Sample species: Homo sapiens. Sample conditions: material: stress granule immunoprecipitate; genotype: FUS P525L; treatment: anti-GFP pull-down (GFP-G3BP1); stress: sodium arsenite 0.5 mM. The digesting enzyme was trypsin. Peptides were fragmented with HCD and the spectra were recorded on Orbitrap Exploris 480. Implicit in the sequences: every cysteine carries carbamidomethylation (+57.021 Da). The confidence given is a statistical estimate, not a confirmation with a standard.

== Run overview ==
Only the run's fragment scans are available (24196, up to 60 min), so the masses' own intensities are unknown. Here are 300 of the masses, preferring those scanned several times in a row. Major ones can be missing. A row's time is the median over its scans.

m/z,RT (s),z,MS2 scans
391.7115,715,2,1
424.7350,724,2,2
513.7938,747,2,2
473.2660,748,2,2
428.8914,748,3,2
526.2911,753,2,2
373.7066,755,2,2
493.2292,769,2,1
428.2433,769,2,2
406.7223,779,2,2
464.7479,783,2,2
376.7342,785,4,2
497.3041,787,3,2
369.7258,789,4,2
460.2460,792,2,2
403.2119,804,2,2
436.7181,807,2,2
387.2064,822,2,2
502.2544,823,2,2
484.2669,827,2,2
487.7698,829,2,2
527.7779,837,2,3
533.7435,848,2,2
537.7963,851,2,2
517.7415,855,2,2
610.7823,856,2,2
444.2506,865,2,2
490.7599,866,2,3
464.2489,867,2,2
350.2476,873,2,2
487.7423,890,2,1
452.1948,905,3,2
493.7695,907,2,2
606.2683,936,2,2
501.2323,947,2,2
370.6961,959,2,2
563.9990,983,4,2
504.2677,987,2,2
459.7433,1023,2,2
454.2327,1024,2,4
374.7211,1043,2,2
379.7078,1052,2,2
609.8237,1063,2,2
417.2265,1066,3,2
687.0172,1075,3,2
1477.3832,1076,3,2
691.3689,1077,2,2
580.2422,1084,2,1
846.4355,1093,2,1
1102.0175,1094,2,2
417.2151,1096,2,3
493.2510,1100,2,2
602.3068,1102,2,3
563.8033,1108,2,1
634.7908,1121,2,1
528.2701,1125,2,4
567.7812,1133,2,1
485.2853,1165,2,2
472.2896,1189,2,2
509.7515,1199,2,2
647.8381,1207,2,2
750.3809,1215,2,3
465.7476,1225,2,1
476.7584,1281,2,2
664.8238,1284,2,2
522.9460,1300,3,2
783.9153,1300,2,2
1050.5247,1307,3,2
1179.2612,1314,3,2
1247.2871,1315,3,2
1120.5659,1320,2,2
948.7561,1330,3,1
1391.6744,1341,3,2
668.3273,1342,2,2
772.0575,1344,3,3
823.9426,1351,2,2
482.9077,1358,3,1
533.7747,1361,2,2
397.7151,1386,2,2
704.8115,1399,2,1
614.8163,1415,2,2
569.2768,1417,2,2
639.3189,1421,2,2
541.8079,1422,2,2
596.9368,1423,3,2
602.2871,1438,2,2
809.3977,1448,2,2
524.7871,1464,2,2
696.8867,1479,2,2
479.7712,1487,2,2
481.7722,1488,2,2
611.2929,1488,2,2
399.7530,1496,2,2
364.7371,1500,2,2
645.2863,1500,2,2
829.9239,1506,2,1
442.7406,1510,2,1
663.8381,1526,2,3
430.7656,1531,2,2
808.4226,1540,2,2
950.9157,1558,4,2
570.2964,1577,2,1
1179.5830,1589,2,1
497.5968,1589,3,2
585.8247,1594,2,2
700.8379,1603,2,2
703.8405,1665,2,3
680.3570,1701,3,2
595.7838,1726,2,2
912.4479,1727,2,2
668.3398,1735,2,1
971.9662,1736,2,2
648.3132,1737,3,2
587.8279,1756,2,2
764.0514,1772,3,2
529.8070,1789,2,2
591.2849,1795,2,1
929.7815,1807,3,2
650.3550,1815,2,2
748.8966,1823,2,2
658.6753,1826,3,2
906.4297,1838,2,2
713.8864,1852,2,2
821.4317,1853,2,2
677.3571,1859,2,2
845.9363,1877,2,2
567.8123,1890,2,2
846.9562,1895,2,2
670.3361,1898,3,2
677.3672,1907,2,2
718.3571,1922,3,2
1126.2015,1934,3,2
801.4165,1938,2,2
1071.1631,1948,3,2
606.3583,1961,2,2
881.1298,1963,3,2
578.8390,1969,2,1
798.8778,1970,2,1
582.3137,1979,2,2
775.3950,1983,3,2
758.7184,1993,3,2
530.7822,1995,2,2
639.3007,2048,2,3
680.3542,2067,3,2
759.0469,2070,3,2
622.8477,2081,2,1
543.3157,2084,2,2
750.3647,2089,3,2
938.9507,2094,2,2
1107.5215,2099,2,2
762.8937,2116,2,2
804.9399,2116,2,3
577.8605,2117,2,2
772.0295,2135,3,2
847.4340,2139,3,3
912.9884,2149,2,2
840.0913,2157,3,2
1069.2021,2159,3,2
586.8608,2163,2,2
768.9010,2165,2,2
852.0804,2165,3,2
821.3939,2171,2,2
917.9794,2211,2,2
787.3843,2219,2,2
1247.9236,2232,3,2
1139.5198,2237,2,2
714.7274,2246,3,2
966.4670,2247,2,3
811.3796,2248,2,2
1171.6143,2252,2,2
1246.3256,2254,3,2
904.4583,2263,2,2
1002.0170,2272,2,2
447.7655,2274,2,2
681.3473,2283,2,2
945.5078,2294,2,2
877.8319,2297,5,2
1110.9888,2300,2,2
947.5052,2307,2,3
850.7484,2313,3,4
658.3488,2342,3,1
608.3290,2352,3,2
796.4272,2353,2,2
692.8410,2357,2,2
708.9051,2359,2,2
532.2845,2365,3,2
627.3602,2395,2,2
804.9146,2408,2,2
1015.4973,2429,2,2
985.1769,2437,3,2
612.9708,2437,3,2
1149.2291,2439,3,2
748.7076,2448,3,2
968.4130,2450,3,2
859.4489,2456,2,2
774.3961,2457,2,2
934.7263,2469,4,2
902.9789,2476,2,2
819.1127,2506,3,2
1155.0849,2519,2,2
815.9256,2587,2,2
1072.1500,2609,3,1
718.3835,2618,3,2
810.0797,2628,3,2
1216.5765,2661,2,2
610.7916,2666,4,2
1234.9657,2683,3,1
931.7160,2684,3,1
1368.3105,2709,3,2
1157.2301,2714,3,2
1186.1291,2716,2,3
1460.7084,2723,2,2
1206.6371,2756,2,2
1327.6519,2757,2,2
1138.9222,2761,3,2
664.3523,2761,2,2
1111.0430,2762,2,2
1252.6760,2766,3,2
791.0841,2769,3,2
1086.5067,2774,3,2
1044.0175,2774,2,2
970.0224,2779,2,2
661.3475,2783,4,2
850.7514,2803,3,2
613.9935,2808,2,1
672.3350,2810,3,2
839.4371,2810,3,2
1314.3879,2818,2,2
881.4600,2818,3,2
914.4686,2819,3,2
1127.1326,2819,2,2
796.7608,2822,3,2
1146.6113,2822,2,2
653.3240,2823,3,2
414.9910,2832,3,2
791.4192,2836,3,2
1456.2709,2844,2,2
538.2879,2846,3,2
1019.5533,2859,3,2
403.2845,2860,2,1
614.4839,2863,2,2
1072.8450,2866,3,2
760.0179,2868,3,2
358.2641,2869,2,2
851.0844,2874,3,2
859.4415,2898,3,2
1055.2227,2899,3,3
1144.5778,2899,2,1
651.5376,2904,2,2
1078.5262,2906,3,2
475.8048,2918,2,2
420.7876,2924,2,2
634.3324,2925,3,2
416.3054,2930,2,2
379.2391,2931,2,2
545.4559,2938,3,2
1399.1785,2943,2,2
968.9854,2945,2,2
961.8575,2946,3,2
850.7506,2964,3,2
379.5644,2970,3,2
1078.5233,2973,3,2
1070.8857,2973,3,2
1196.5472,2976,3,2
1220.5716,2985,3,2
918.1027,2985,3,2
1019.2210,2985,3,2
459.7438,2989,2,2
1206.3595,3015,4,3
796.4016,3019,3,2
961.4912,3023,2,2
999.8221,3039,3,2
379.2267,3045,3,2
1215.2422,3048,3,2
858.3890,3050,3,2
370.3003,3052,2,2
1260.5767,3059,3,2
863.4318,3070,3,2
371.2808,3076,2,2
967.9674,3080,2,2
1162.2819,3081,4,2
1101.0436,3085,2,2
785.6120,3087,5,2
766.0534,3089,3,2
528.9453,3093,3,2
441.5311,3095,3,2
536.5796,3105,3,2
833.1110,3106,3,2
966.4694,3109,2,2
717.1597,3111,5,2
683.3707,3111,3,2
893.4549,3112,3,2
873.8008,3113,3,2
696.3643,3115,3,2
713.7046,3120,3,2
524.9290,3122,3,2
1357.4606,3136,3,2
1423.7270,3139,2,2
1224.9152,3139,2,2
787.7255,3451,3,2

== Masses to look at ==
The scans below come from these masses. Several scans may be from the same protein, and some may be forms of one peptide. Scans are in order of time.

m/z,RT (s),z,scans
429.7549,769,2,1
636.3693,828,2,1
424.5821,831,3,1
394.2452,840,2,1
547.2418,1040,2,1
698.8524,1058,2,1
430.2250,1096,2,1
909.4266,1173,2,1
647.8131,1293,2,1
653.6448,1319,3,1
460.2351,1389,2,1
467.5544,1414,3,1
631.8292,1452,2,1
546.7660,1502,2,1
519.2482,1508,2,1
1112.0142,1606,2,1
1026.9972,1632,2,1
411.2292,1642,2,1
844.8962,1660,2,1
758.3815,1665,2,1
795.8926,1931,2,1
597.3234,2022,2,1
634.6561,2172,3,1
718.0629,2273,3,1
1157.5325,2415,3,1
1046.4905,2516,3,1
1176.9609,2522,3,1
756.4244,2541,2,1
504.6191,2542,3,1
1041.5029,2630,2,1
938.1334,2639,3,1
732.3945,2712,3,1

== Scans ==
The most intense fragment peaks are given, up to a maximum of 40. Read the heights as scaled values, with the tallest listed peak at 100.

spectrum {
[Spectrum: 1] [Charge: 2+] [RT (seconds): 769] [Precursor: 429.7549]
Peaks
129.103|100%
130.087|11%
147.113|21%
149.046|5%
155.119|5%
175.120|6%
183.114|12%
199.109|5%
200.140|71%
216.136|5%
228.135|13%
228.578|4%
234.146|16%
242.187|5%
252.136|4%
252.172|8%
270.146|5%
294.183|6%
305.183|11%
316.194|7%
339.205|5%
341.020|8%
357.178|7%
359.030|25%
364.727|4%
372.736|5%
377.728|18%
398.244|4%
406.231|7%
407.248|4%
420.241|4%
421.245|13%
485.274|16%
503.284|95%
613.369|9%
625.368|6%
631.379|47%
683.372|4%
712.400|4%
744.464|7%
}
Assigned peaks: [(147.113, "y1"), (234.146, "y2"), (305.183, "y3"), (406.231, "y4"), (503.284, "y5"), (631.379, "y6"), (316.194, "y6(2+)"), (744.464, "y7"), (372.736, "y7(2+)"), (228.135, "b2"), (625.368, "b6"), (712.400, "b7"), (129.103, "y1-H2O"), (130.087, "y1-NH3"), (216.136, "y2-H2O"), (485.274, "y5-H2O"), (613.369, "y6-H2O"), (339.205, "b3-NH3"), (200.140, "a2"), (421.245, "precursor-NH3(2+)"), (199.109, "PT internal"), (242.187, "LK internal"), (252.136, "PTA-H2O internal"), (270.146, "PTA internal"), (357.178, "PTAS internal"), (398.244, "KPTA internal")]
Proposed sequence: NLKPTASK
How sure: very high
From: PDZ and LIM domain protein 4 (PDLIM4, P50479)

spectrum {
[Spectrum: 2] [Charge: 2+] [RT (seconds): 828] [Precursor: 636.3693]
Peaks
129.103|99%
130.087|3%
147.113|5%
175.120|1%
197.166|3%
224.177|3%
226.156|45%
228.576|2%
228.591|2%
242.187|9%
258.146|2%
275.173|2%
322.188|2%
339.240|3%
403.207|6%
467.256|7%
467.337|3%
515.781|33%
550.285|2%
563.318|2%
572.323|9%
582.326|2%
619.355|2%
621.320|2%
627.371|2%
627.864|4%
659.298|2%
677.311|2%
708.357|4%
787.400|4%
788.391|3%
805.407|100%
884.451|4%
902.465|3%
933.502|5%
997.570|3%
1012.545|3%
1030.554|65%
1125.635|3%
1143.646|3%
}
Assigned peaks: [(147.113, "y1"), (275.173, "y2"), (550.285, "y5"), (621.320, "y6"), (708.357, "y7"), (805.407, "y8"), (403.207, "y8(2+)"), (933.502, "y9"), (467.256, "y9(2+)"), (1030.554, "y10"), (515.781, "y10(2+)"), (1143.646, "y11"), (572.323, "y11(2+)"), (242.187, "b2"), (339.240, "b3"), (467.337, "b4"), (997.570, "b10"), (1125.635, "b11"), (563.318, "b11(2+)"), (129.103, "y1-H2O"), (130.087, "y1-NH3"), (258.146, "y2-NH3"), (787.400, "y8-H2O"), (1012.545, "y10-H2O"), (224.177, "b2-H2O"), (627.371, "precursor-H2O(2+)"), (627.864, "precursor-NH3(2+)"), (226.156, "PK internal"), (582.326, "PKPSAT internal")]
Proposed sequence: KLPKPSATSSQK
How sure: very high
From: Isoform 3 of Outer dense fiber protein 2 (ODF2, Q5BJF6-3)

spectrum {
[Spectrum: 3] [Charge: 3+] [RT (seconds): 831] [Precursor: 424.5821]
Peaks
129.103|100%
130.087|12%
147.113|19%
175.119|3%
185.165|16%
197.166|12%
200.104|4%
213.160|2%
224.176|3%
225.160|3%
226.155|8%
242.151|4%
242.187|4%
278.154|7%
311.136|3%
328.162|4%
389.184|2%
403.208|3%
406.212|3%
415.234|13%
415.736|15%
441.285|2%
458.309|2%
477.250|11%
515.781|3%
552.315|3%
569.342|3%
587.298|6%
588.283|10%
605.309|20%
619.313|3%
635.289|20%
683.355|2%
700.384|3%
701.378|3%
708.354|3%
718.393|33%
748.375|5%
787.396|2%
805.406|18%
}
The same neutral mass as scan 2, at another charge and at about the same time. Shared peaks include scan 2's b2, y1, y7, y8, y8(2+) and y10(2+).
Assigned peaks: [(147.113, "y1"), (708.354, "y7"), (805.406, "y8"), (403.208, "y8(2+)"), (515.781, "y10(2+)"), (242.187, "b2"), (129.103, "y1-H2O"), (130.087, "y1-NH3"), (787.396, "y8-H2O"), (224.176, "b2-H2O"), (225.160, "b2-NH3")]
Proposed sequence: KLPKPSATSSQK
How sure: high
From: Isoform 3 of Outer dense fiber protein 2 (ODF2, Q5BJF6-3)
Likely also present: KLQAQMK/2 at m/z 423.75, with y2 278.154, y3 406.212, b4 441.285, y4 477.250, b5 569.342, y5 605.309, b6 700.384, y6 718.393

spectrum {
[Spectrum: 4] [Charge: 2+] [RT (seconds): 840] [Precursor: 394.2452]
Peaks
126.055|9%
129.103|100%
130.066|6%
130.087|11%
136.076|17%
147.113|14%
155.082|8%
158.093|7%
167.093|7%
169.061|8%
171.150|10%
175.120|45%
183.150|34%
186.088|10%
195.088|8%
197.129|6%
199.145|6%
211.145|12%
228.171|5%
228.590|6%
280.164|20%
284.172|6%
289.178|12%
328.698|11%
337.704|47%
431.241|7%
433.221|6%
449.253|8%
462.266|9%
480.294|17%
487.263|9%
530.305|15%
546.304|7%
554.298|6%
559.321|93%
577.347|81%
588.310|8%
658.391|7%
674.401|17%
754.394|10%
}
Assigned peaks: [(147.113, "y1"), (284.172, "y2"), (480.294, "y4"), (577.347, "y5"), (289.178, "y5(2+)"), (674.401, "y6"), (337.704, "y6(2+)"), (211.145, "b2"), (129.103, "y1-H2O"), (130.087, "y1-NH3"), (183.150, "a2"), (431.241, "PPVH internal")]
Proposed sequence: IPPPVHK
How sure: very high
From: Centrobin (CNTROB, Q8N137)

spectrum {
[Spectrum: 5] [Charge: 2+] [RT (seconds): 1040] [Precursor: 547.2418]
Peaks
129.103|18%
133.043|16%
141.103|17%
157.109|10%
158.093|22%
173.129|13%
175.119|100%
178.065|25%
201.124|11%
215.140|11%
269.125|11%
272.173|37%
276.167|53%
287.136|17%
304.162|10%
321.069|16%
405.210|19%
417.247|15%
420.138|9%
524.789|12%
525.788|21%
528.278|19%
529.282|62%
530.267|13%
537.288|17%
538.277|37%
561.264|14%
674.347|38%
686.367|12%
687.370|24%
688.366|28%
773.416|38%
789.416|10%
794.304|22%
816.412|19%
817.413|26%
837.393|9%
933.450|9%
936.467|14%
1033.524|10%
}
Assigned peaks: [(175.119, "y1"), (304.162, "y2"), (561.264, "y4"), (674.347, "y5"), (773.416, "y6"), (933.450, "y7"), (321.069, "b2"), (420.138, "b3"), (157.109, "y1-H2O"), (158.093, "y1-NH3"), (287.136, "y2-NH3"), (133.043, "a1")]
Proposed sequence: CCVLQEER
How sure: very high
From: Centrobin (CNTROB, Q8N137)

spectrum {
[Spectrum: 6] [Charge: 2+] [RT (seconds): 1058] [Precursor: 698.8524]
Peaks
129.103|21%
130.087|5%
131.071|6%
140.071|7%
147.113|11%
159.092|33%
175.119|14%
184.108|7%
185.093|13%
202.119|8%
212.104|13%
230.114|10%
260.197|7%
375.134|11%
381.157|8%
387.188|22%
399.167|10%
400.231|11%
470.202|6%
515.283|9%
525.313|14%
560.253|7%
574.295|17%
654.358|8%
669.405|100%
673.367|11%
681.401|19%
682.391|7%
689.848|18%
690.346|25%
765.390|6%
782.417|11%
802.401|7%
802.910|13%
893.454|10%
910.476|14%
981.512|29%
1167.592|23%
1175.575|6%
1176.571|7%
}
Assigned peaks: [(147.113, "y1"), (260.197, "y2"), (525.313, "y4"), (654.358, "y5"), (782.417, "y6"), (910.476, "y7"), (981.512, "y8"), (1167.592, "y9"), (230.114, "b2"), (129.103, "y1-H2O"), (130.087, "y1-NH3"), (765.390, "y6-NH3"), (893.454, "y7-NH3"), (212.104, "b2-H2O"), (399.167, "b3-NH3"), (470.202, "b4-NH3"), (560.253, "b9-H2O(2+)"), (202.119, "a2"), (689.848, "precursor-H2O(2+)"), (690.346, "precursor-NH3(2+)"), (159.092, "imm(W)")]
Proposed sequence: QTWAQQEHQLK
How sure: very high
From: Centrobin (CNTROB, Q8N137)

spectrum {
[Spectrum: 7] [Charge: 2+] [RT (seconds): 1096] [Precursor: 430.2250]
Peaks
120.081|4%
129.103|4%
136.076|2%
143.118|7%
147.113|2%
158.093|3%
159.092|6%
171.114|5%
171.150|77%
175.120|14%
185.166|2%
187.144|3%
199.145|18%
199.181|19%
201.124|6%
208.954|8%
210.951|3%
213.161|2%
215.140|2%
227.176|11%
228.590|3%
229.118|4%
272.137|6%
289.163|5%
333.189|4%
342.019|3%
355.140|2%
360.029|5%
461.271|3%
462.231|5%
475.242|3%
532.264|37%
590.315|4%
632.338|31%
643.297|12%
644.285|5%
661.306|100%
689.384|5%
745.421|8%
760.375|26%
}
Assigned peaks: [(175.120, "y1"), (289.163, "y2"), (475.242, "y3"), (532.264, "y4"), (661.306, "y5"), (760.375, "y6"), (199.145, "b2"), (158.093, "y1-NH3"), (272.137, "y2-NH3"), (643.297, "y5-H2O"), (644.285, "y5-NH3"), (171.150, "a2"), (201.124, "VE-CO internal"), (229.118, "VE internal"), (159.092, "imm(W)")]
Proposed sequence: VVEGWNR
How sure: very high
From: Centrobin (CNTROB, Q8N137)

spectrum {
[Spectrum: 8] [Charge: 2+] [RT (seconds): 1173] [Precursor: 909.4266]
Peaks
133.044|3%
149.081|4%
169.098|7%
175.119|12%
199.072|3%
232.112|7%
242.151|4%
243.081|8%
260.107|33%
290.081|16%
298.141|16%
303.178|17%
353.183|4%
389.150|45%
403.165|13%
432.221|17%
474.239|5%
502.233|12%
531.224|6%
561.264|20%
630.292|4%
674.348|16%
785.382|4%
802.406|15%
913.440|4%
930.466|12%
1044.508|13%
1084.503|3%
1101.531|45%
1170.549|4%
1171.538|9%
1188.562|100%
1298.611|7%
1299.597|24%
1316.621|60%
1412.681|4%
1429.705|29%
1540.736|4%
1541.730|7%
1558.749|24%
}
Assigned peaks: [(175.119, "y1"), (303.178, "y2"), (432.221, "y3"), (561.264, "y4"), (674.348, "y5"), (802.406, "y6"), (930.466, "y7"), (1044.508, "y8"), (1101.531, "y9"), (1188.562, "y10"), (1316.621, "y11"), (1429.705, "y12"), (1558.749, "y13"), (260.107, "b2"), (389.150, "b3"), (502.233, "b4"), (630.292, "b5"), (785.382, "y6-NH3"), (913.440, "y7-NH3"), (1084.503, "y9-NH3"), (1170.549, "y10-H2O"), (1171.538, "y10-NH3"), (1298.611, "y11-H2O"), (1299.597, "y11-NH3"), (1412.681, "y12-NH3"), (1540.736, "y13-H2O"), (1541.730, "y13-NH3"), (232.112, "a2"), (474.239, "a4"), (242.151, "LQ internal"), (290.081, "CE internal"), (403.165, "CEL internal"), (531.224, "CELQ internal"), (133.044, "imm(C(cam))")]
Proposed sequence: VCELQSGNQQLEEQR
How sure: very high
From: Centrobin (CNTROB, Q8N137)

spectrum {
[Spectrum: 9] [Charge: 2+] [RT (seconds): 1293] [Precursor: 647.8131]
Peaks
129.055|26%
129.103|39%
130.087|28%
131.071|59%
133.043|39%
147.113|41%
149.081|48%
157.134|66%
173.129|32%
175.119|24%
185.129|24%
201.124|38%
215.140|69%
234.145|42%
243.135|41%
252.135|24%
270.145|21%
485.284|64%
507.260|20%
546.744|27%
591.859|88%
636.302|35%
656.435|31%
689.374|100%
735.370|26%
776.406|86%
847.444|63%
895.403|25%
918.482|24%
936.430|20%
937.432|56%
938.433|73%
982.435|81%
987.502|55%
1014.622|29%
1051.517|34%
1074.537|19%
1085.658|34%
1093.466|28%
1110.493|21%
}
Assigned peaks: [(147.113, "y1"), (234.145, "y2"), (507.260, "y4"), (636.302, "y5"), (735.370, "y6"), (895.403, "y7"), (982.435, "y8"), (1110.493, "y9"), (185.129, "b2"), (129.103, "y1-H2O"), (130.087, "y1-NH3"), (1093.466, "y9-NH3"), (546.744, "y9-H2O(2+)"), (157.134, "a2"), (133.043, "imm(C(cam))")]
Proposed sequence: ALQSCVECLSK
How sure: very high
From: Centriolin (CNTRL, Q7Z7A1)

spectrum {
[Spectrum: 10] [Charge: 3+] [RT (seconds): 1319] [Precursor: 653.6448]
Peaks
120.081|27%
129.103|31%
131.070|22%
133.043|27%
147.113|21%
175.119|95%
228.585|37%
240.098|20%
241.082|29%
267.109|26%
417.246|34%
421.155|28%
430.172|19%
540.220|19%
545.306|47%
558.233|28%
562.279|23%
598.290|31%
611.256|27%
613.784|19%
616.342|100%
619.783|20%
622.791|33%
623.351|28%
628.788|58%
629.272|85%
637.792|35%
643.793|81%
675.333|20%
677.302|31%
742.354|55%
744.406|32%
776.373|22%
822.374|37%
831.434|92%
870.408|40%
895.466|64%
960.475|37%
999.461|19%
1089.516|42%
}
Assigned peaks: [(175.119, "y1"), (417.246, "y3"), (545.306, "y4"), (616.342, "y5"), (744.406, "y6"), (831.434, "y7"), (960.475, "y8"), (1089.516, "y9"), (267.109, "b2"), (430.172, "b3"), (558.233, "b4"), (629.272, "b5"), (742.354, "b6"), (870.408, "b7"), (999.461, "b8"), (540.220, "b4-H2O"), (611.256, "b5-H2O")]
Proposed sequence: EHYQALQEESQAQLER
How sure: very high
From: Centrobin (CNTROB, Q8N137)

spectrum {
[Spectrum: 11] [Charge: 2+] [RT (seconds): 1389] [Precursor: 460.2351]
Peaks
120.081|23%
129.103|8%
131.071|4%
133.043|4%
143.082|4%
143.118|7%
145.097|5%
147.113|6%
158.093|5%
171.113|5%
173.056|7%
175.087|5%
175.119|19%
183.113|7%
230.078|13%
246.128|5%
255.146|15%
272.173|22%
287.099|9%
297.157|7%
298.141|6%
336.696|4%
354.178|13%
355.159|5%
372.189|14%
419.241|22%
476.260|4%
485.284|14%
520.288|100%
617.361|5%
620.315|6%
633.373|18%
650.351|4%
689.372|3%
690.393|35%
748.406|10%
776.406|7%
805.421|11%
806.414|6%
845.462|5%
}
Assigned peaks: [(175.119, "y1"), (272.173, "y2"), (419.241, "y3"), (520.288, "y4"), (633.373, "y5"), (690.393, "y6"), (805.421, "y7"), (230.078, "b3"), (287.099, "b4"), (158.093, "y1-NH3"), (255.146, "y2-NH3"), (336.696, "y6-H2O(2+)"), (143.118, "GL-CO internal"), (171.113, "GL internal"), (173.056, "GD internal"), (120.081, "imm(F)")]
Proposed sequence: GGDGLTFPR
How sure: very high
From: Centrobin (CNTROB, Q8N137)

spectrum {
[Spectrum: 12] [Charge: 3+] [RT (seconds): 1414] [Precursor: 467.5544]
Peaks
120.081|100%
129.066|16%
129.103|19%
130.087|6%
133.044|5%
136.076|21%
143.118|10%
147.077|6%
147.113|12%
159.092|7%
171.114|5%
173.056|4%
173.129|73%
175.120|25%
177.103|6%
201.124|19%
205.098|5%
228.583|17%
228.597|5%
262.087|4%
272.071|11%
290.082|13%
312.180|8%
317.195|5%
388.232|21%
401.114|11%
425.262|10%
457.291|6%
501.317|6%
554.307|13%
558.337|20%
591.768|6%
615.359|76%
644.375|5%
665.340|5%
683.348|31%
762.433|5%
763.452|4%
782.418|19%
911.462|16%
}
Assigned peaks: [(175.120, "y1"), (312.180, "y2"), (425.262, "y3"), (554.307, "y4"), (683.348, "y5"), (782.418, "y6"), (911.462, "y7"), (201.124, "b2"), (665.340, "y5-H2O"), (591.768, "y9-H2O(2+)"), (173.129, "a2"), (133.044, "imm(C(cam))")]
Proposed sequence: SLECEVEELHR
How sure: very high
From: Centriolin (CNTRL, Q7Z7A1)
Likely also present: DGFGGLAAAR/2 at m/z 467.74, with b2 173.056, y3 317.195, y4 388.232, y5 501.317, y6 558.337, y7 615.359, y8 762.433

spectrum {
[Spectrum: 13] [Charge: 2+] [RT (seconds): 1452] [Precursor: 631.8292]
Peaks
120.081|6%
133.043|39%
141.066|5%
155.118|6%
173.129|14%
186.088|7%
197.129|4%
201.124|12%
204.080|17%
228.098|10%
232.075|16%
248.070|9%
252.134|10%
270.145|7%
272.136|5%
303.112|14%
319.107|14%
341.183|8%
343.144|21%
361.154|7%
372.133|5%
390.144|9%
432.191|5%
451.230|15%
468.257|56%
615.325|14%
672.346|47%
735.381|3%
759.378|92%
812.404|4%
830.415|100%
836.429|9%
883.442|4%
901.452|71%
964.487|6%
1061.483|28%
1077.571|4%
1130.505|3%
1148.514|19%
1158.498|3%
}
Assigned peaks: [(735.381, "y6"), (836.429, "y7"), (964.487, "y8"), (1077.571, "y9"), (186.088, "b2"), (883.442, "b8-NH3")]
Proposed sequence: GQLQTMLQTSR
How sure: high
From: Centrobin (CNTROB, Q8N137)

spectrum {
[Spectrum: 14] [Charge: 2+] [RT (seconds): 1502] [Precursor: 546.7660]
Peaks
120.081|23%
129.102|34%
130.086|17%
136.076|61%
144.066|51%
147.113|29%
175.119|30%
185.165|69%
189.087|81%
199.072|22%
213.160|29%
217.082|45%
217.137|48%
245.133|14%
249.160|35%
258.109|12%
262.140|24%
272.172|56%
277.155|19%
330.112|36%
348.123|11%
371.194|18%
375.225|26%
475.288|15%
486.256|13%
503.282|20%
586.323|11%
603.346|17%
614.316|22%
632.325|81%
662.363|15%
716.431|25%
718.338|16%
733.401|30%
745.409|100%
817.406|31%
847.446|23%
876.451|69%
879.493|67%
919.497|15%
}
Assigned peaks: [(147.113, "y1"), (262.140, "y2"), (375.225, "y3"), (503.282, "y4"), (632.325, "y5"), (745.409, "y6"), (876.451, "y7"), (217.082, "b2"), (348.123, "b3"), (129.102, "y1-H2O"), (130.086, "y1-NH3"), (486.256, "y4-NH3"), (614.316, "y5-H2O"), (199.072, "b2-H2O"), (330.112, "b3-H2O"), (189.087, "a2"), (217.137, "MI-CO internal"), (245.133, "MI internal"), (258.109, "EQ internal"), (371.194, "IEQ internal")]
Proposed sequence: DTMIEQLDK
How sure: very high
From: Centrobin (CNTROB, Q8N137)

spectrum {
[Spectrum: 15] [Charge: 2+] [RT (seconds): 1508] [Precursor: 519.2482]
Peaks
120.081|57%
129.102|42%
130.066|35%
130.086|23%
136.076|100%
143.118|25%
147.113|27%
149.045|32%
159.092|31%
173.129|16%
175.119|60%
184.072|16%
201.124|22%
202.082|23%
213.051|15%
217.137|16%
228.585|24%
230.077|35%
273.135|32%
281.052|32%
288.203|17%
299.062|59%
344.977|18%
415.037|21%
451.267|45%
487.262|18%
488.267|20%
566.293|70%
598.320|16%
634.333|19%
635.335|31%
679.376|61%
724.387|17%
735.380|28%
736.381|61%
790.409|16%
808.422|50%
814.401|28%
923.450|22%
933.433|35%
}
Assigned peaks: [(175.119, "y1"), (288.203, "y2"), (451.267, "y3"), (566.293, "y4"), (679.376, "y5"), (808.422, "y6"), (923.450, "y7"), (230.077, "b2"), (790.409, "y6-H2O"), (213.051, "b2-NH3"), (202.082, "a2"), (136.076, "imm(Y)")]
Proposed sequence: NDELDYLR
How sure: very high
From: TBC1 domain family member 31 (TBC1D31, Q96DN5)

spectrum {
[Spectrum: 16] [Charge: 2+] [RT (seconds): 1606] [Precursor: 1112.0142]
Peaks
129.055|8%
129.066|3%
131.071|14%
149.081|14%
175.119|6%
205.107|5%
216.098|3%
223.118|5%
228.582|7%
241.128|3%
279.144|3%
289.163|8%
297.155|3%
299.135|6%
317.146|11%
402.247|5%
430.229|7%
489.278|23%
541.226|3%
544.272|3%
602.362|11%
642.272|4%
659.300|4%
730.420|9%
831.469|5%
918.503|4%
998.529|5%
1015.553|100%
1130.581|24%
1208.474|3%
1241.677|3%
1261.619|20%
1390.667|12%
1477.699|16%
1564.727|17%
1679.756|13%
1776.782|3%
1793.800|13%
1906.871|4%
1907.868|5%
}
Assigned peaks: [(175.119, "y1"), (289.163, "y2"), (402.247, "y3"), (489.278, "y4"), (602.362, "y5"), (730.420, "y6"), (831.469, "y7"), (918.503, "y8"), (1015.553, "y9"), (1130.581, "y10"), (1261.619, "y11"), (1390.667, "y12"), (1477.699, "y13"), (1564.727, "y14"), (1679.756, "y15"), (1793.800, "y16"), (1906.871, "y17"), (317.146, "b3"), (430.229, "b4"), (544.272, "b5"), (659.300, "b6"), (1208.474, "b11"), (998.529, "y9-NH3"), (1776.782, "y16-NH3"), (299.135, "b3-H2O"), (642.272, "b6-NH3"), (216.098, "SQ internal"), (1907.868, "y17 M+1")]
Proposed sequence: TSQLNDSSEMDPSTQISLNR
How sure: very high
From: TBC1 domain family member 31 (TBC1D31, Q96DN5)

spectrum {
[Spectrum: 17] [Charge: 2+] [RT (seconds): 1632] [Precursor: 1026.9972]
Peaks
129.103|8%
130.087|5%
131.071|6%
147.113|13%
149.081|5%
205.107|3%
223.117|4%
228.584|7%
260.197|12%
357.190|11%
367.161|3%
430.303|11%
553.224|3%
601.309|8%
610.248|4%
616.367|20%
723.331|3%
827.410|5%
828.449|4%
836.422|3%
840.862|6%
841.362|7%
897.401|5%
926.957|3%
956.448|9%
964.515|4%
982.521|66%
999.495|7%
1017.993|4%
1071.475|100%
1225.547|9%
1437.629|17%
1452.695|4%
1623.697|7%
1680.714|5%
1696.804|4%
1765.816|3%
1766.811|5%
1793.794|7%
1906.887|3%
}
Assigned peaks: [(147.113, "y1"), (260.197, "y2"), (430.303, "y4"), (616.367, "y6"), (828.449, "y8"), (982.521, "y10"), (1452.695, "y14"), (1696.804, "y16"), (926.957, "y17(2+)"), (357.190, "b3"), (601.309, "b5"), (827.410, "b7"), (956.448, "b8"), (1071.475, "b9"), (1225.547, "b11"), (1437.629, "b13"), (1623.697, "b15"), (1680.714, "b16"), (840.862, "b16(2+)"), (1793.794, "b17"), (897.401, "b17(2+)"), (1906.887, "b18"), (129.103, "y1-H2O"), (130.087, "y1-NH3"), (964.515, "y10-H2O"), (1017.993, "precursor-H2O(2+)"), (367.161, "DPGP internal"), (553.224, "PGPDGE internal"), (841.362, "b16(2+) M+1")]
Proposed sequence: AERPFPEEDPGPDGEGLLK
How sure: very high
From: Centrobin (CNTROB, Q8N137)

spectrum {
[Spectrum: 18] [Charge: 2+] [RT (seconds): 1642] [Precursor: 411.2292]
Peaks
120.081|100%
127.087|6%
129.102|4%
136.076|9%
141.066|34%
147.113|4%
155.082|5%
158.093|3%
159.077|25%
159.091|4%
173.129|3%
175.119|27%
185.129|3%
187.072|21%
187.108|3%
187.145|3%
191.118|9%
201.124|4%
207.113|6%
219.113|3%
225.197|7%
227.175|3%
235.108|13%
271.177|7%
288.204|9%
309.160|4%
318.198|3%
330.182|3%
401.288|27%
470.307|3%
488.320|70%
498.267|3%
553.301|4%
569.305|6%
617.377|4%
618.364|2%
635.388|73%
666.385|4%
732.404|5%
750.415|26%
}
Assigned peaks: [(175.119, "y1"), (288.204, "y2"), (401.288, "y3"), (488.320, "y4"), (635.388, "y5"), (318.198, "y5(2+)"), (750.415, "y6"), (187.072, "b2"), (158.093, "y1-NH3"), (271.177, "y2-NH3"), (470.307, "y4-H2O"), (617.377, "y5-H2O"), (618.364, "y5-NH3"), (732.404, "y6-H2O"), (159.077, "a2"), (173.129, "SL-CO internal"), (201.124, "SL internal"), (207.113, "FS-CO internal"), (227.175, "LL internal"), (235.108, "FS internal"), (120.081, "imm(F)")]
Proposed sequence: ADFSLLR
How sure: very high
From: Centriolin (CNTRL, Q7Z7A1)

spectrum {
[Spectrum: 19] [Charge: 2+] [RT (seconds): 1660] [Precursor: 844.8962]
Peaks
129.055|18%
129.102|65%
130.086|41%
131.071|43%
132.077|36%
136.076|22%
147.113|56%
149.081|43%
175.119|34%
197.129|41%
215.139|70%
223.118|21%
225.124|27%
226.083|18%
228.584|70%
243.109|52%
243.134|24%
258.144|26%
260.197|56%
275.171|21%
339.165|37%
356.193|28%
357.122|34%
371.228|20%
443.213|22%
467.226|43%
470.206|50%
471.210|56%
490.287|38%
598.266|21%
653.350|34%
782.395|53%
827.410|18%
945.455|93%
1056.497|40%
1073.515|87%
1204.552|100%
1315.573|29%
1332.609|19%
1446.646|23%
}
Assigned peaks: [(147.113, "y1"), (260.197, "y2"), (490.287, "y4"), (653.350, "y5"), (782.395, "y6"), (945.455, "y7"), (1073.515, "y8"), (1204.552, "y9"), (1332.609, "y10"), (1446.646, "y11"), (243.134, "b2"), (129.102, "y1-H2O"), (130.086, "y1-NH3"), (371.228, "y3-H2O"), (1056.497, "y8-NH3"), (225.124, "b2-H2O"), (339.165, "b3-H2O"), (467.226, "b4-H2O"), (598.266, "b5-H2O"), (215.139, "a2"), (243.109, "NQ internal"), (356.193, "LNQ internal"), (136.076, "imm(Y)")]
Proposed sequence: ELNQMQYEYTELK
How sure: very high
From: Centriolin (CNTRL, Q7Z7A1)

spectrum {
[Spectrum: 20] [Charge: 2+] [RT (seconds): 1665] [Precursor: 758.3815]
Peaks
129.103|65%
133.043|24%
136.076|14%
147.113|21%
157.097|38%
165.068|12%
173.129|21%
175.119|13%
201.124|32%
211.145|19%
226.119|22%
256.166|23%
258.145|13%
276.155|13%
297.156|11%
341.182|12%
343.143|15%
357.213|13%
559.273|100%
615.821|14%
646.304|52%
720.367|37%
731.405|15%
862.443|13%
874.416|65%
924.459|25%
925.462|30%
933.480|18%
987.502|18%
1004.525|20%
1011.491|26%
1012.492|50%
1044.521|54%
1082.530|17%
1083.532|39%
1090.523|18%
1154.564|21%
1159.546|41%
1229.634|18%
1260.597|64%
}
Assigned peaks: [(147.113, "y1"), (276.155, "y2"), (559.273, "y5"), (646.304, "y6"), (874.416, "y8"), (987.502, "y9"), (1044.521, "y10"), (1159.546, "y11"), (1260.597, "y12"), (157.097, "b2"), (256.166, "b3"), (357.213, "b4"), (258.145, "y2-H2O"), (129.103, "a2"), (173.129, "VT-CO internal"), (201.124, "VT internal")]
Proposed sequence: GVVTN(+0.98)GLDLSPADEK
How sure: very high
From: Neurofilament medium polypeptide (NEFM, P07197)

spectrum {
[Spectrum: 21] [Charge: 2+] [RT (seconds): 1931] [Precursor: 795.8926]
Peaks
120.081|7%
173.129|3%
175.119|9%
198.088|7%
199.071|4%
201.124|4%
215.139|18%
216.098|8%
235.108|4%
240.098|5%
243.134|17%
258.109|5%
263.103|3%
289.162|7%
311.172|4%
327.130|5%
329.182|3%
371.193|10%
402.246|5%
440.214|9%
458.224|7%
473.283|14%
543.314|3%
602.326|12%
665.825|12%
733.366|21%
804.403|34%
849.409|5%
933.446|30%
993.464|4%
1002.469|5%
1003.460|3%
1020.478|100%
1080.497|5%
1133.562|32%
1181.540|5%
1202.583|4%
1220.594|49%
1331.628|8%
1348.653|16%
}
Assigned peaks: [(175.119, "y1"), (289.162, "y2"), (402.246, "y3"), (473.283, "y4"), (602.326, "y5"), (733.366, "y6"), (804.403, "y7"), (933.446, "y8"), (1020.478, "y9"), (1133.562, "y10"), (1220.594, "y11"), (1348.653, "y12"), (243.134, "b2"), (371.193, "b3"), (458.224, "b4"), (1002.469, "y9-H2O"), (1003.460, "y9-NH3"), (1202.583, "y11-H2O"), (1331.628, "y12-NH3"), (665.825, "y12-H2O(2+)"), (440.214, "b4-H2O"), (215.139, "a2"), (173.129, "SL-CO internal"), (198.088, "QS-H2O internal"), (201.124, "SL internal"), (216.098, "QS internal"), (240.098, "EQ-H2O internal"), (258.109, "EQ internal"), (311.172, "QSL-H2O internal"), (329.182, "QSL internal")]
Proposed sequence: LEQSLSEAMEALNR
How sure: very high
From: Centrobin (CNTROB, Q8N137)

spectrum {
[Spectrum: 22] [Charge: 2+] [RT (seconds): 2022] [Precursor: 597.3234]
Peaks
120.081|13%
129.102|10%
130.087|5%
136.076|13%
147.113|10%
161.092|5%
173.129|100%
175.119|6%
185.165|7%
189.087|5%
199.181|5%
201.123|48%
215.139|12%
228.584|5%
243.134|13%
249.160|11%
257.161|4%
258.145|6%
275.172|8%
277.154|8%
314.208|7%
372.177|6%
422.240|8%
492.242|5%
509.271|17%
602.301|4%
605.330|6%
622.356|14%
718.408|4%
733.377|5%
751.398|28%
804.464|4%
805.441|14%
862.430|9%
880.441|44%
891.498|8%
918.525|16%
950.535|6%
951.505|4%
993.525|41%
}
Assigned peaks: [(147.113, "y1"), (275.172, "y2"), (422.240, "y3"), (509.271, "y4"), (622.356, "y5"), (751.398, "y6"), (880.441, "y7"), (993.525, "y8"), (201.123, "b2"), (314.208, "b3"), (129.102, "y1-H2O"), (130.087, "y1-NH3"), (257.161, "y2-H2O"), (258.145, "y2-NH3"), (492.242, "y4-NH3"), (605.330, "y5-NH3"), (862.430, "y7-H2O"), (173.129, "a2"), (215.139, "LE-CO internal"), (243.134, "LE internal"), (372.177, "LEE internal"), (120.081, "imm(F)")]
Proposed sequence: SLLEELSFQK
How sure: very high
From: Centriolin (CNTRL, Q7Z7A1)

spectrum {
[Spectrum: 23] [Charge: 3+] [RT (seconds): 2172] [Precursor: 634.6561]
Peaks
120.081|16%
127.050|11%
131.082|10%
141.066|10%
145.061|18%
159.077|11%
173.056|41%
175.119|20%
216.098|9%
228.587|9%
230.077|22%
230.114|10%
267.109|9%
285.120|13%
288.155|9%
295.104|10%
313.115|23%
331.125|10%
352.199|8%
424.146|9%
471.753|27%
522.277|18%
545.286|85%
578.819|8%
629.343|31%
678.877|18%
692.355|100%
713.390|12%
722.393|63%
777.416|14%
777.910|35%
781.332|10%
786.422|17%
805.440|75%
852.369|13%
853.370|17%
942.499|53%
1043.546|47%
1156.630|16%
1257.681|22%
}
Assigned peaks: [(175.119, "y1"), (545.286, "y4"), (692.355, "y5"), (805.440, "y6"), (942.499, "y7"), (471.753, "y7(2+)"), (1043.546, "y8"), (522.277, "y8(2+)"), (1156.630, "y9"), (578.819, "y9(2+)"), (1257.681, "y10"), (629.343, "y10(2+)"), (678.877, "y11(2+)"), (722.393, "y12(2+)"), (786.422, "y13(2+)"), (173.056, "b2"), (230.077, "b3"), (331.125, "b4"), (713.390, "y12-H2O(2+)"), (777.416, "y13-H2O(2+)"), (777.910, "y13-NH3(2+)"), (313.115, "b4-H2O"), (145.061, "a2"), (131.082, "GT-CO internal"), (141.066, "GT-H2O internal"), (159.077, "GT internal"), (216.098, "QS internal"), (230.114, "TQ internal"), (288.155, "SVT internal"), (352.199, "LTH internal"), (120.081, "imm(F)")]
Proposed sequence: N(+0.98)GGTQSVTLTHLFPLCR
How sure: very high
From: Helicase MOV-10 (MOV10, Q9HCE1)

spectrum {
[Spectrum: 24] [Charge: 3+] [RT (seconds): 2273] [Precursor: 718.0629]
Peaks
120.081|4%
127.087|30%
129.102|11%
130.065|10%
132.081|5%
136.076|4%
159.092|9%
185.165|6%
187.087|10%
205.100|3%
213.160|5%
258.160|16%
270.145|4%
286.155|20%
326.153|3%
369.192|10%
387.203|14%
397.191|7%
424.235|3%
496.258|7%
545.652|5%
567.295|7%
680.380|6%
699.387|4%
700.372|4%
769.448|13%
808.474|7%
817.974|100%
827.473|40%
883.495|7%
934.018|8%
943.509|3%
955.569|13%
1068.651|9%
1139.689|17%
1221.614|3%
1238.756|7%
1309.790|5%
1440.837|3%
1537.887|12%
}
Assigned peaks: [(827.473, "y7"), (955.569, "y8"), (1068.651, "y9"), (1139.689, "y10"), (1238.756, "y11"), (1309.790, "y12"), (1440.837, "y13"), (1537.887, "y14"), (769.448, "y14(2+)"), (883.495, "y16(2+)"), (934.018, "y17(2+)"), (286.155, "b2"), (387.203, "b3"), (369.192, "b3-H2O"), (258.160, "a2"), (185.165, "VL-CO internal"), (213.160, "VL internal"), (326.153, "MPP internal"), (397.191, "PPMA internal"), (496.258, "PPMAV internal"), (567.295, "PPMAVA internal"), (159.092, "imm(W)")]
Proposed sequence: VWTMPPMAVALKPVLQQSR
How sure: very high
From: Centrobin (CNTROB, Q8N137)

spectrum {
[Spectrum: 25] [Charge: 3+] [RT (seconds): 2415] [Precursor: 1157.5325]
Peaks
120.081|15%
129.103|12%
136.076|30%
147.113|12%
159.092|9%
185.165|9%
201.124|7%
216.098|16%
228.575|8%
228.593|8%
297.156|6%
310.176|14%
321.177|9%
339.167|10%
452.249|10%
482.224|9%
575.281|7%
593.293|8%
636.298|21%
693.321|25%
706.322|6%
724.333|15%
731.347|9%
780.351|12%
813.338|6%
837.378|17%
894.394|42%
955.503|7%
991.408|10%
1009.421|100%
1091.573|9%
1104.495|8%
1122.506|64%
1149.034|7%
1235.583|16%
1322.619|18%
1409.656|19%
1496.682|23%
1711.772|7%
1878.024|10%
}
Assigned peaks: [(147.113, "y1"), (310.176, "y2"), (482.224, "y4"), (636.298, "y6"), (693.321, "y7"), (780.351, "y8"), (837.378, "y9"), (894.394, "y10"), (593.293, "b6"), (724.333, "b7"), (129.103, "y1-H2O"), (991.408, "y11-NH3"), (1104.495, "y12-NH3"), (575.281, "b6-H2O"), (706.322, "b7-H2O"), (120.081, "imm(F)"), (136.076, "imm(Y)")]
Proposed sequence: LAYSSAMLSSAESSLDFSQSSSLLNGGSGPGGDYK
How sure: high
From: Neurofilament medium polypeptide (NEFM, P07197)

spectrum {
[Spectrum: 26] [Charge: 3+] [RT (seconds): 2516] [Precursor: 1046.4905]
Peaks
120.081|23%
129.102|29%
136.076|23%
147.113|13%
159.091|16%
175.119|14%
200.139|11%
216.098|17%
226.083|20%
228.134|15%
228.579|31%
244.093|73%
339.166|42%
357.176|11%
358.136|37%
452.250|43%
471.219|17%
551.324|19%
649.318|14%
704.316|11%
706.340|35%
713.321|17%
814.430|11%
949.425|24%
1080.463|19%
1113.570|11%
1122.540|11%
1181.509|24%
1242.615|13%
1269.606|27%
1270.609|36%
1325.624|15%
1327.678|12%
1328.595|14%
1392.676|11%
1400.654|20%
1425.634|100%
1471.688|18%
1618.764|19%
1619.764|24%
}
Assigned peaks: [(147.113, "y1"), (649.318, "y5"), (706.340, "y6"), (949.425, "y8"), (1080.463, "y9"), (1181.509, "y10"), (1425.634, "y12"), (713.321, "y12(2+)"), (1269.606, "y22(2+)"), (244.093, "b2"), (358.136, "b3"), (471.219, "b4"), (129.102, "y1-H2O"), (704.316, "y12-H2O(2+)"), (1325.624, "y23-NH3(2+)"), (226.083, "b2-H2O"), (216.098, "a2"), (200.139, "NL-CO internal"), (228.134, "NL internal"), (339.166, "ENL-H2O internal"), (357.176, "ENL internal"), (120.081, "imm(F)")]
Proposed sequence: NENLEGELESLKENLPFTMNEGPFEEK
How sure: high
From: Centriolin (CNTRL, Q7Z7A1)

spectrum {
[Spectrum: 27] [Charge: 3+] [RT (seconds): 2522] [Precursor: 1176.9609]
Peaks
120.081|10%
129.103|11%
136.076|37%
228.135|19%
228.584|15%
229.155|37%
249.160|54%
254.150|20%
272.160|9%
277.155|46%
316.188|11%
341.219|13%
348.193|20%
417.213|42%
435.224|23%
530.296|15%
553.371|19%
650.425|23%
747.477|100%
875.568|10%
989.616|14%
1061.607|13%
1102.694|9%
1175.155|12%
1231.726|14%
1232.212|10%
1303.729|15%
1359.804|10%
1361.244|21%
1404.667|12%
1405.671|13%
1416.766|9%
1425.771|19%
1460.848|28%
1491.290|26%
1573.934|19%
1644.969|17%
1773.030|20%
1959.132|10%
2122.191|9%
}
Assigned peaks: [(553.371, "y5"), (650.425, "y6"), (747.477, "y7"), (875.568, "y8"), (989.616, "y9"), (1102.694, "y10"), (1359.804, "y12"), (1460.848, "y13"), (1573.934, "y14"), (1644.969, "y15"), (1773.030, "y16"), (1959.132, "y18"), (2122.191, "y19"), (1061.607, "y19(2+)"), (1175.155, "y21(2+)"), (1303.729, "y24(2+)"), (1361.244, "y25(2+)"), (1425.771, "y26(2+)"), (1491.290, "y27(2+)"), (277.155, "b2"), (348.193, "b3"), (435.224, "b4"), (129.103, "y1-H2O"), (229.155, "y2-NH3"), (1416.766, "y26-H2O(2+)"), (417.213, "b4-H2O"), (530.296, "b5-H2O"), (249.160, "a2"), (228.135, "LN internal"), (254.150, "IAS-H2O internal"), (272.160, "IAS internal"), (341.219, "LNI internal"), (136.076, "imm(Y)")]
Proposed sequence: YIASIMEN(+0.98)GSLNIYSVQALTQEINKPPPPLVK
How sure: very high
From: TBC1 domain family member 31 (TBC1D31, Q96DN5)

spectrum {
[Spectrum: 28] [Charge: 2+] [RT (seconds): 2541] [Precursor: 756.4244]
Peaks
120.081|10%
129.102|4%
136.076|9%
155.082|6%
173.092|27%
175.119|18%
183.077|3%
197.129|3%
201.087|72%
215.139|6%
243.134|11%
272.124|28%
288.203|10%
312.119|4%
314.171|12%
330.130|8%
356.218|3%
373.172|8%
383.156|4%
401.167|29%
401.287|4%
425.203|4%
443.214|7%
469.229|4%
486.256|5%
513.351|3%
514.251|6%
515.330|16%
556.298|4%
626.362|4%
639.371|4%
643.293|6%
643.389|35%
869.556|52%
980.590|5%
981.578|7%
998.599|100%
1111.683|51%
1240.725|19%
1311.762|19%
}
Assigned peaks: [(175.119, "y1"), (288.203, "y2"), (401.287, "y3"), (515.330, "y4"), (643.389, "y5"), (869.556, "y7"), (998.599, "y8"), (1111.683, "y9"), (1240.725, "y10"), (1311.762, "y11"), (201.087, "b2"), (272.124, "b3"), (401.167, "b4"), (514.251, "b5"), (643.293, "b6"), (626.362, "y5-NH3"), (980.590, "y8-H2O"), (981.578, "y8-NH3"), (183.077, "b2-H2O"), (383.156, "b4-H2O"), (173.092, "a2"), (373.172, "a4"), (486.256, "a5"), (215.139, "EI-CO internal"), (243.134, "EI internal"), (312.119, "EAE-H2O internal"), (314.171, "AEI internal"), (330.130, "EAE internal"), (356.218, "IEL internal"), (443.214, "EAEI internal")]
Proposed sequence: AEAEIELLQNLLR
How sure: very high
From: Centriolin (CNTRL, Q7Z7A1)

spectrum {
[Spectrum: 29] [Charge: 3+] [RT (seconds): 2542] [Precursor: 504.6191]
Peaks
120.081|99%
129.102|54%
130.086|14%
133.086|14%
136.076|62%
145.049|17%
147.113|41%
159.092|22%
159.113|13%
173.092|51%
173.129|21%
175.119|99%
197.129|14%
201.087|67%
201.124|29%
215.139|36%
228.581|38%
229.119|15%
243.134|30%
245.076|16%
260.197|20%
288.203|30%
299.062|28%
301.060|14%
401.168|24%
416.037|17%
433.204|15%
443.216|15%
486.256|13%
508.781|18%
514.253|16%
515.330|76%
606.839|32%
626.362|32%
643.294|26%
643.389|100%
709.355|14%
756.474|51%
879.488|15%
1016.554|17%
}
The same neutral mass as scan 28, in a different charge state and at about the same time. Shared peaks include that scan's b2, b4, b5, b6, y1, y2, y4 and y5.
Assigned peaks: [(175.119, "y1"), (288.203, "y2"), (515.330, "y4"), (643.389, "y5"), (756.474, "y6"), (201.087, "b2"), (401.168, "b4"), (514.253, "b5"), (643.294, "b6"), (626.362, "y5-NH3"), (173.092, "a2"), (486.256, "a5"), (215.139, "EI-CO internal"), (243.134, "EI internal"), (443.216, "EAEI internal")]
Proposed sequence: AEAEIELLQNLLR
How sure: very high
From: Centriolin (CNTRL, Q7Z7A1)

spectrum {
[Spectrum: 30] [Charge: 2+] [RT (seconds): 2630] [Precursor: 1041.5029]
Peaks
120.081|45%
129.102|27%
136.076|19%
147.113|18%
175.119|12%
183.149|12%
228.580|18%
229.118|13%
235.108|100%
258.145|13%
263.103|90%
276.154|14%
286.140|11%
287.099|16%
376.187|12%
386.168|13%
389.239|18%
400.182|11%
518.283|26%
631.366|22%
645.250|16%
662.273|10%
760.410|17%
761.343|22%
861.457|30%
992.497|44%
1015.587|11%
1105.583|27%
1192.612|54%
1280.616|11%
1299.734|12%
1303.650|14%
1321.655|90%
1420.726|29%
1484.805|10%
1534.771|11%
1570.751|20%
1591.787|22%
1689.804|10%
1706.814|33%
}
Assigned peaks: [(147.113, "y1"), (276.154, "y2"), (389.239, "y3"), (518.283, "y4"), (631.366, "y5"), (760.410, "y6"), (861.457, "y7"), (992.497, "y8"), (1105.583, "y9"), (1192.612, "y10"), (1321.655, "y11"), (1420.726, "y12"), (1534.771, "y13"), (1591.787, "y14"), (1706.814, "y15"), (263.103, "b2"), (376.187, "b3"), (662.273, "b6"), (761.343, "b7"), (129.102, "y1-H2O"), (258.145, "y2-H2O"), (1303.650, "y11-H2O"), (645.250, "b6-NH3"), (235.108, "a2"), (229.118, "ID internal"), (286.140, "IDG internal"), (287.099, "DGN internal"), (386.168, "DGNV internal"), (400.182, "IDGN internal"), (120.081, "imm(F)")]
Proposed sequence: DFIDGNVESLMTELEIEK
How sure: very high
From: Centriolin (CNTRL, Q7Z7A1)

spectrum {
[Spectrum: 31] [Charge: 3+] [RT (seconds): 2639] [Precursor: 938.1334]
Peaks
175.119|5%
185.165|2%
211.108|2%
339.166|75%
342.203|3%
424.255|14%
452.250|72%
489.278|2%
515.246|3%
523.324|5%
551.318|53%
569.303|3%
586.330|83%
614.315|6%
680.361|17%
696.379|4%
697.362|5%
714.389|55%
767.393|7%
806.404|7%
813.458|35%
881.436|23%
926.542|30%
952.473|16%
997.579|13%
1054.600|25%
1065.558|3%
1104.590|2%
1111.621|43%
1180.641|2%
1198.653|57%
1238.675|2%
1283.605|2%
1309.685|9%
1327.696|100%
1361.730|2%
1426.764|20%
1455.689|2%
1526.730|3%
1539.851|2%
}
Assigned peaks: [(175.119, "y1"), (1283.605, "y10"), (1455.689, "y12"), (1526.730, "y13")]
Proposed sequence: TPQSAEEAFLLVATAYETLKDEETR
How sure: low
From: DnaJ homolog subfamily C member 25 (DNAJC25, Q9H1X3), if the peptide is right

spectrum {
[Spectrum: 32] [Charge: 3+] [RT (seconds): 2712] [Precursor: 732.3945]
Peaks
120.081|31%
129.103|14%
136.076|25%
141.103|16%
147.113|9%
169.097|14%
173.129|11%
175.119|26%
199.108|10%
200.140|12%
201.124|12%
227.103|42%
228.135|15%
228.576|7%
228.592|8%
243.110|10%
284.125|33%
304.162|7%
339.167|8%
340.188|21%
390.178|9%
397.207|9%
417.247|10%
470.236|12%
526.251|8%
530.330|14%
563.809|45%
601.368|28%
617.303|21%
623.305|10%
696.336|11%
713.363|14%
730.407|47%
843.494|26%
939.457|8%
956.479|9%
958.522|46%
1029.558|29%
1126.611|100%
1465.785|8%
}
Assigned peaks: [(175.119, "y1"), (304.162, "y2"), (417.247, "y3"), (530.330, "y4"), (601.368, "y5"), (730.407, "y6"), (843.494, "y7"), (958.522, "y8"), (1029.558, "y9"), (1126.611, "y10"), (563.809, "y10(2+)"), (228.135, "b2"), (470.236, "b4"), (617.303, "b5"), (956.479, "b8"), (713.363, "b6-NH3"), (939.457, "b8-NH3"), (200.140, "a2"), (141.103, "PA-CO internal"), (169.097, "PA internal"), (199.108, "PE-CO internal"), (227.103, "PE internal"), (243.110, "NQ internal"), (284.125, "PAD internal"), (340.188, "LPE internal"), (390.178, "NQF internal"), (397.207, "LPAD internal"), (526.251, "PADLE internal"), (623.305, "PELPAD internal"), (120.081, "imm(F)")]
Proposed sequence: NLNQFLPELPADLEAILER
How sure: very high
From: Centriolin (CNTRL, Q7Z7A1)

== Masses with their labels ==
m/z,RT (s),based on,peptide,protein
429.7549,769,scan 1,NLKPTASK,PDLIM4
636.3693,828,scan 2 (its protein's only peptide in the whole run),KLPKPSATSSQK,ODF2 (rests on one peptide)
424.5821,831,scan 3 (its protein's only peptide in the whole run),KLPKPSATSSQK,ODF2 (rests on one peptide)
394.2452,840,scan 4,IPPPVHK,CNTROB
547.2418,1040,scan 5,CCVLQEER,CNTROB
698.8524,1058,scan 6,QTWAQQEHQLK,CNTROB
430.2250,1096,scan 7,VVEGWNR,CNTROB
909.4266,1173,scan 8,VCELQSGNQQLEEQR,CNTROB
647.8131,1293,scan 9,ALQSCVECLSK,CNTRL
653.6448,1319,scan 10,EHYQALQEESQAQLER,CNTROB
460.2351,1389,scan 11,GGDGLTFPR,CNTROB
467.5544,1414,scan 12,SLECEVEELHR,CNTRL
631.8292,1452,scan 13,GQLQTMLQTSR,CNTROB
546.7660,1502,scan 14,DTMIEQLDK,CNTROB
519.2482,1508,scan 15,NDELDYLR,TBC1D31
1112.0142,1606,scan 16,TSQLNDSSEMDPSTQISLNR,TBC1D31
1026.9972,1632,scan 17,AERPFPEEDPGPDGEGLLK,CNTROB
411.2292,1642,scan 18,ADFSLLR,CNTRL
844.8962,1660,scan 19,ELNQMQYEYTELK,CNTRL
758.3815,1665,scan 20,GVVTN(+0.98)GLDLSPADEK,NEFM
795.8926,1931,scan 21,LEQSLSEAMEALNR,CNTROB
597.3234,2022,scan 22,SLLEELSFQK,CNTRL
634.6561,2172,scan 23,N(+0.98)GGTQSVTLTHLFPLCR,MOV10
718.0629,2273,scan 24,VWTMPPMAVALKPVLQQSR,CNTROB
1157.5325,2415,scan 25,LAYSSAMLSSAESSLDFSQSSSLLNGGSGPGGDYK,NEFM
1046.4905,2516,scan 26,NENLEGELESLKENLPFTMNEGPFEEK,CNTRL
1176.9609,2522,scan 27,YIASIMEN(+0.98)GSLNIYSVQALTQEINKPPPPLVK,TBC1D31
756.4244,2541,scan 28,AEAEIELLQNLLR,CNTRL
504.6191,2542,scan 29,AEAEIELLQNLLR,CNTRL
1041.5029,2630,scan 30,DFIDGNVESLMTELEIEK,CNTRL
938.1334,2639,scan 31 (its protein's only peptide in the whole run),TPQSAEEAFLLVATAYETLKDEETR (uncertain),"DNAJC25, if the peptide is right (rests on one peptide)"
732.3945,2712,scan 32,NLNQFLPELPADLEAILER,CNTRL

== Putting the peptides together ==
- Scans 4, 5, 6, 7, 8, 10, 11, 13, 14, 17, 21 and 24: 12 peptides of Centrobin (CNTROB, Q8N137). These scans cover residues 104-114, 229-237, 242-248, 281-294, 327-334, 360-386, 532-546, 599-617, 680-698, 753-759 and 794-802 of its 903 residues.
- Scans 9, 12, 18, 19, 22, 26, 28, 29, 30 and 32: 9 peptides of Centriolin (CNTRL, Q7Z7A1). These scans cover residues 1039-1051, 1372-1382, 1392-1409, 1647-1656, 1777-1787, 2053-2059, 2125-2137 and 2174-2219 of its 2325 residues.
- Scans 15, 16 and 27: 3 peptides of TBC1 domain family member 31 (TBC1D31, Q96DN5). These scans cover residues 320-351, 697-704 and 1008-1027 of its 1066 residues.
- Scans 20 and 25: 2 peptides of Neurofilament medium polypeptide (NEFM, P07197). These scans cover residues 61-95 and 828-842 of its 916 residues.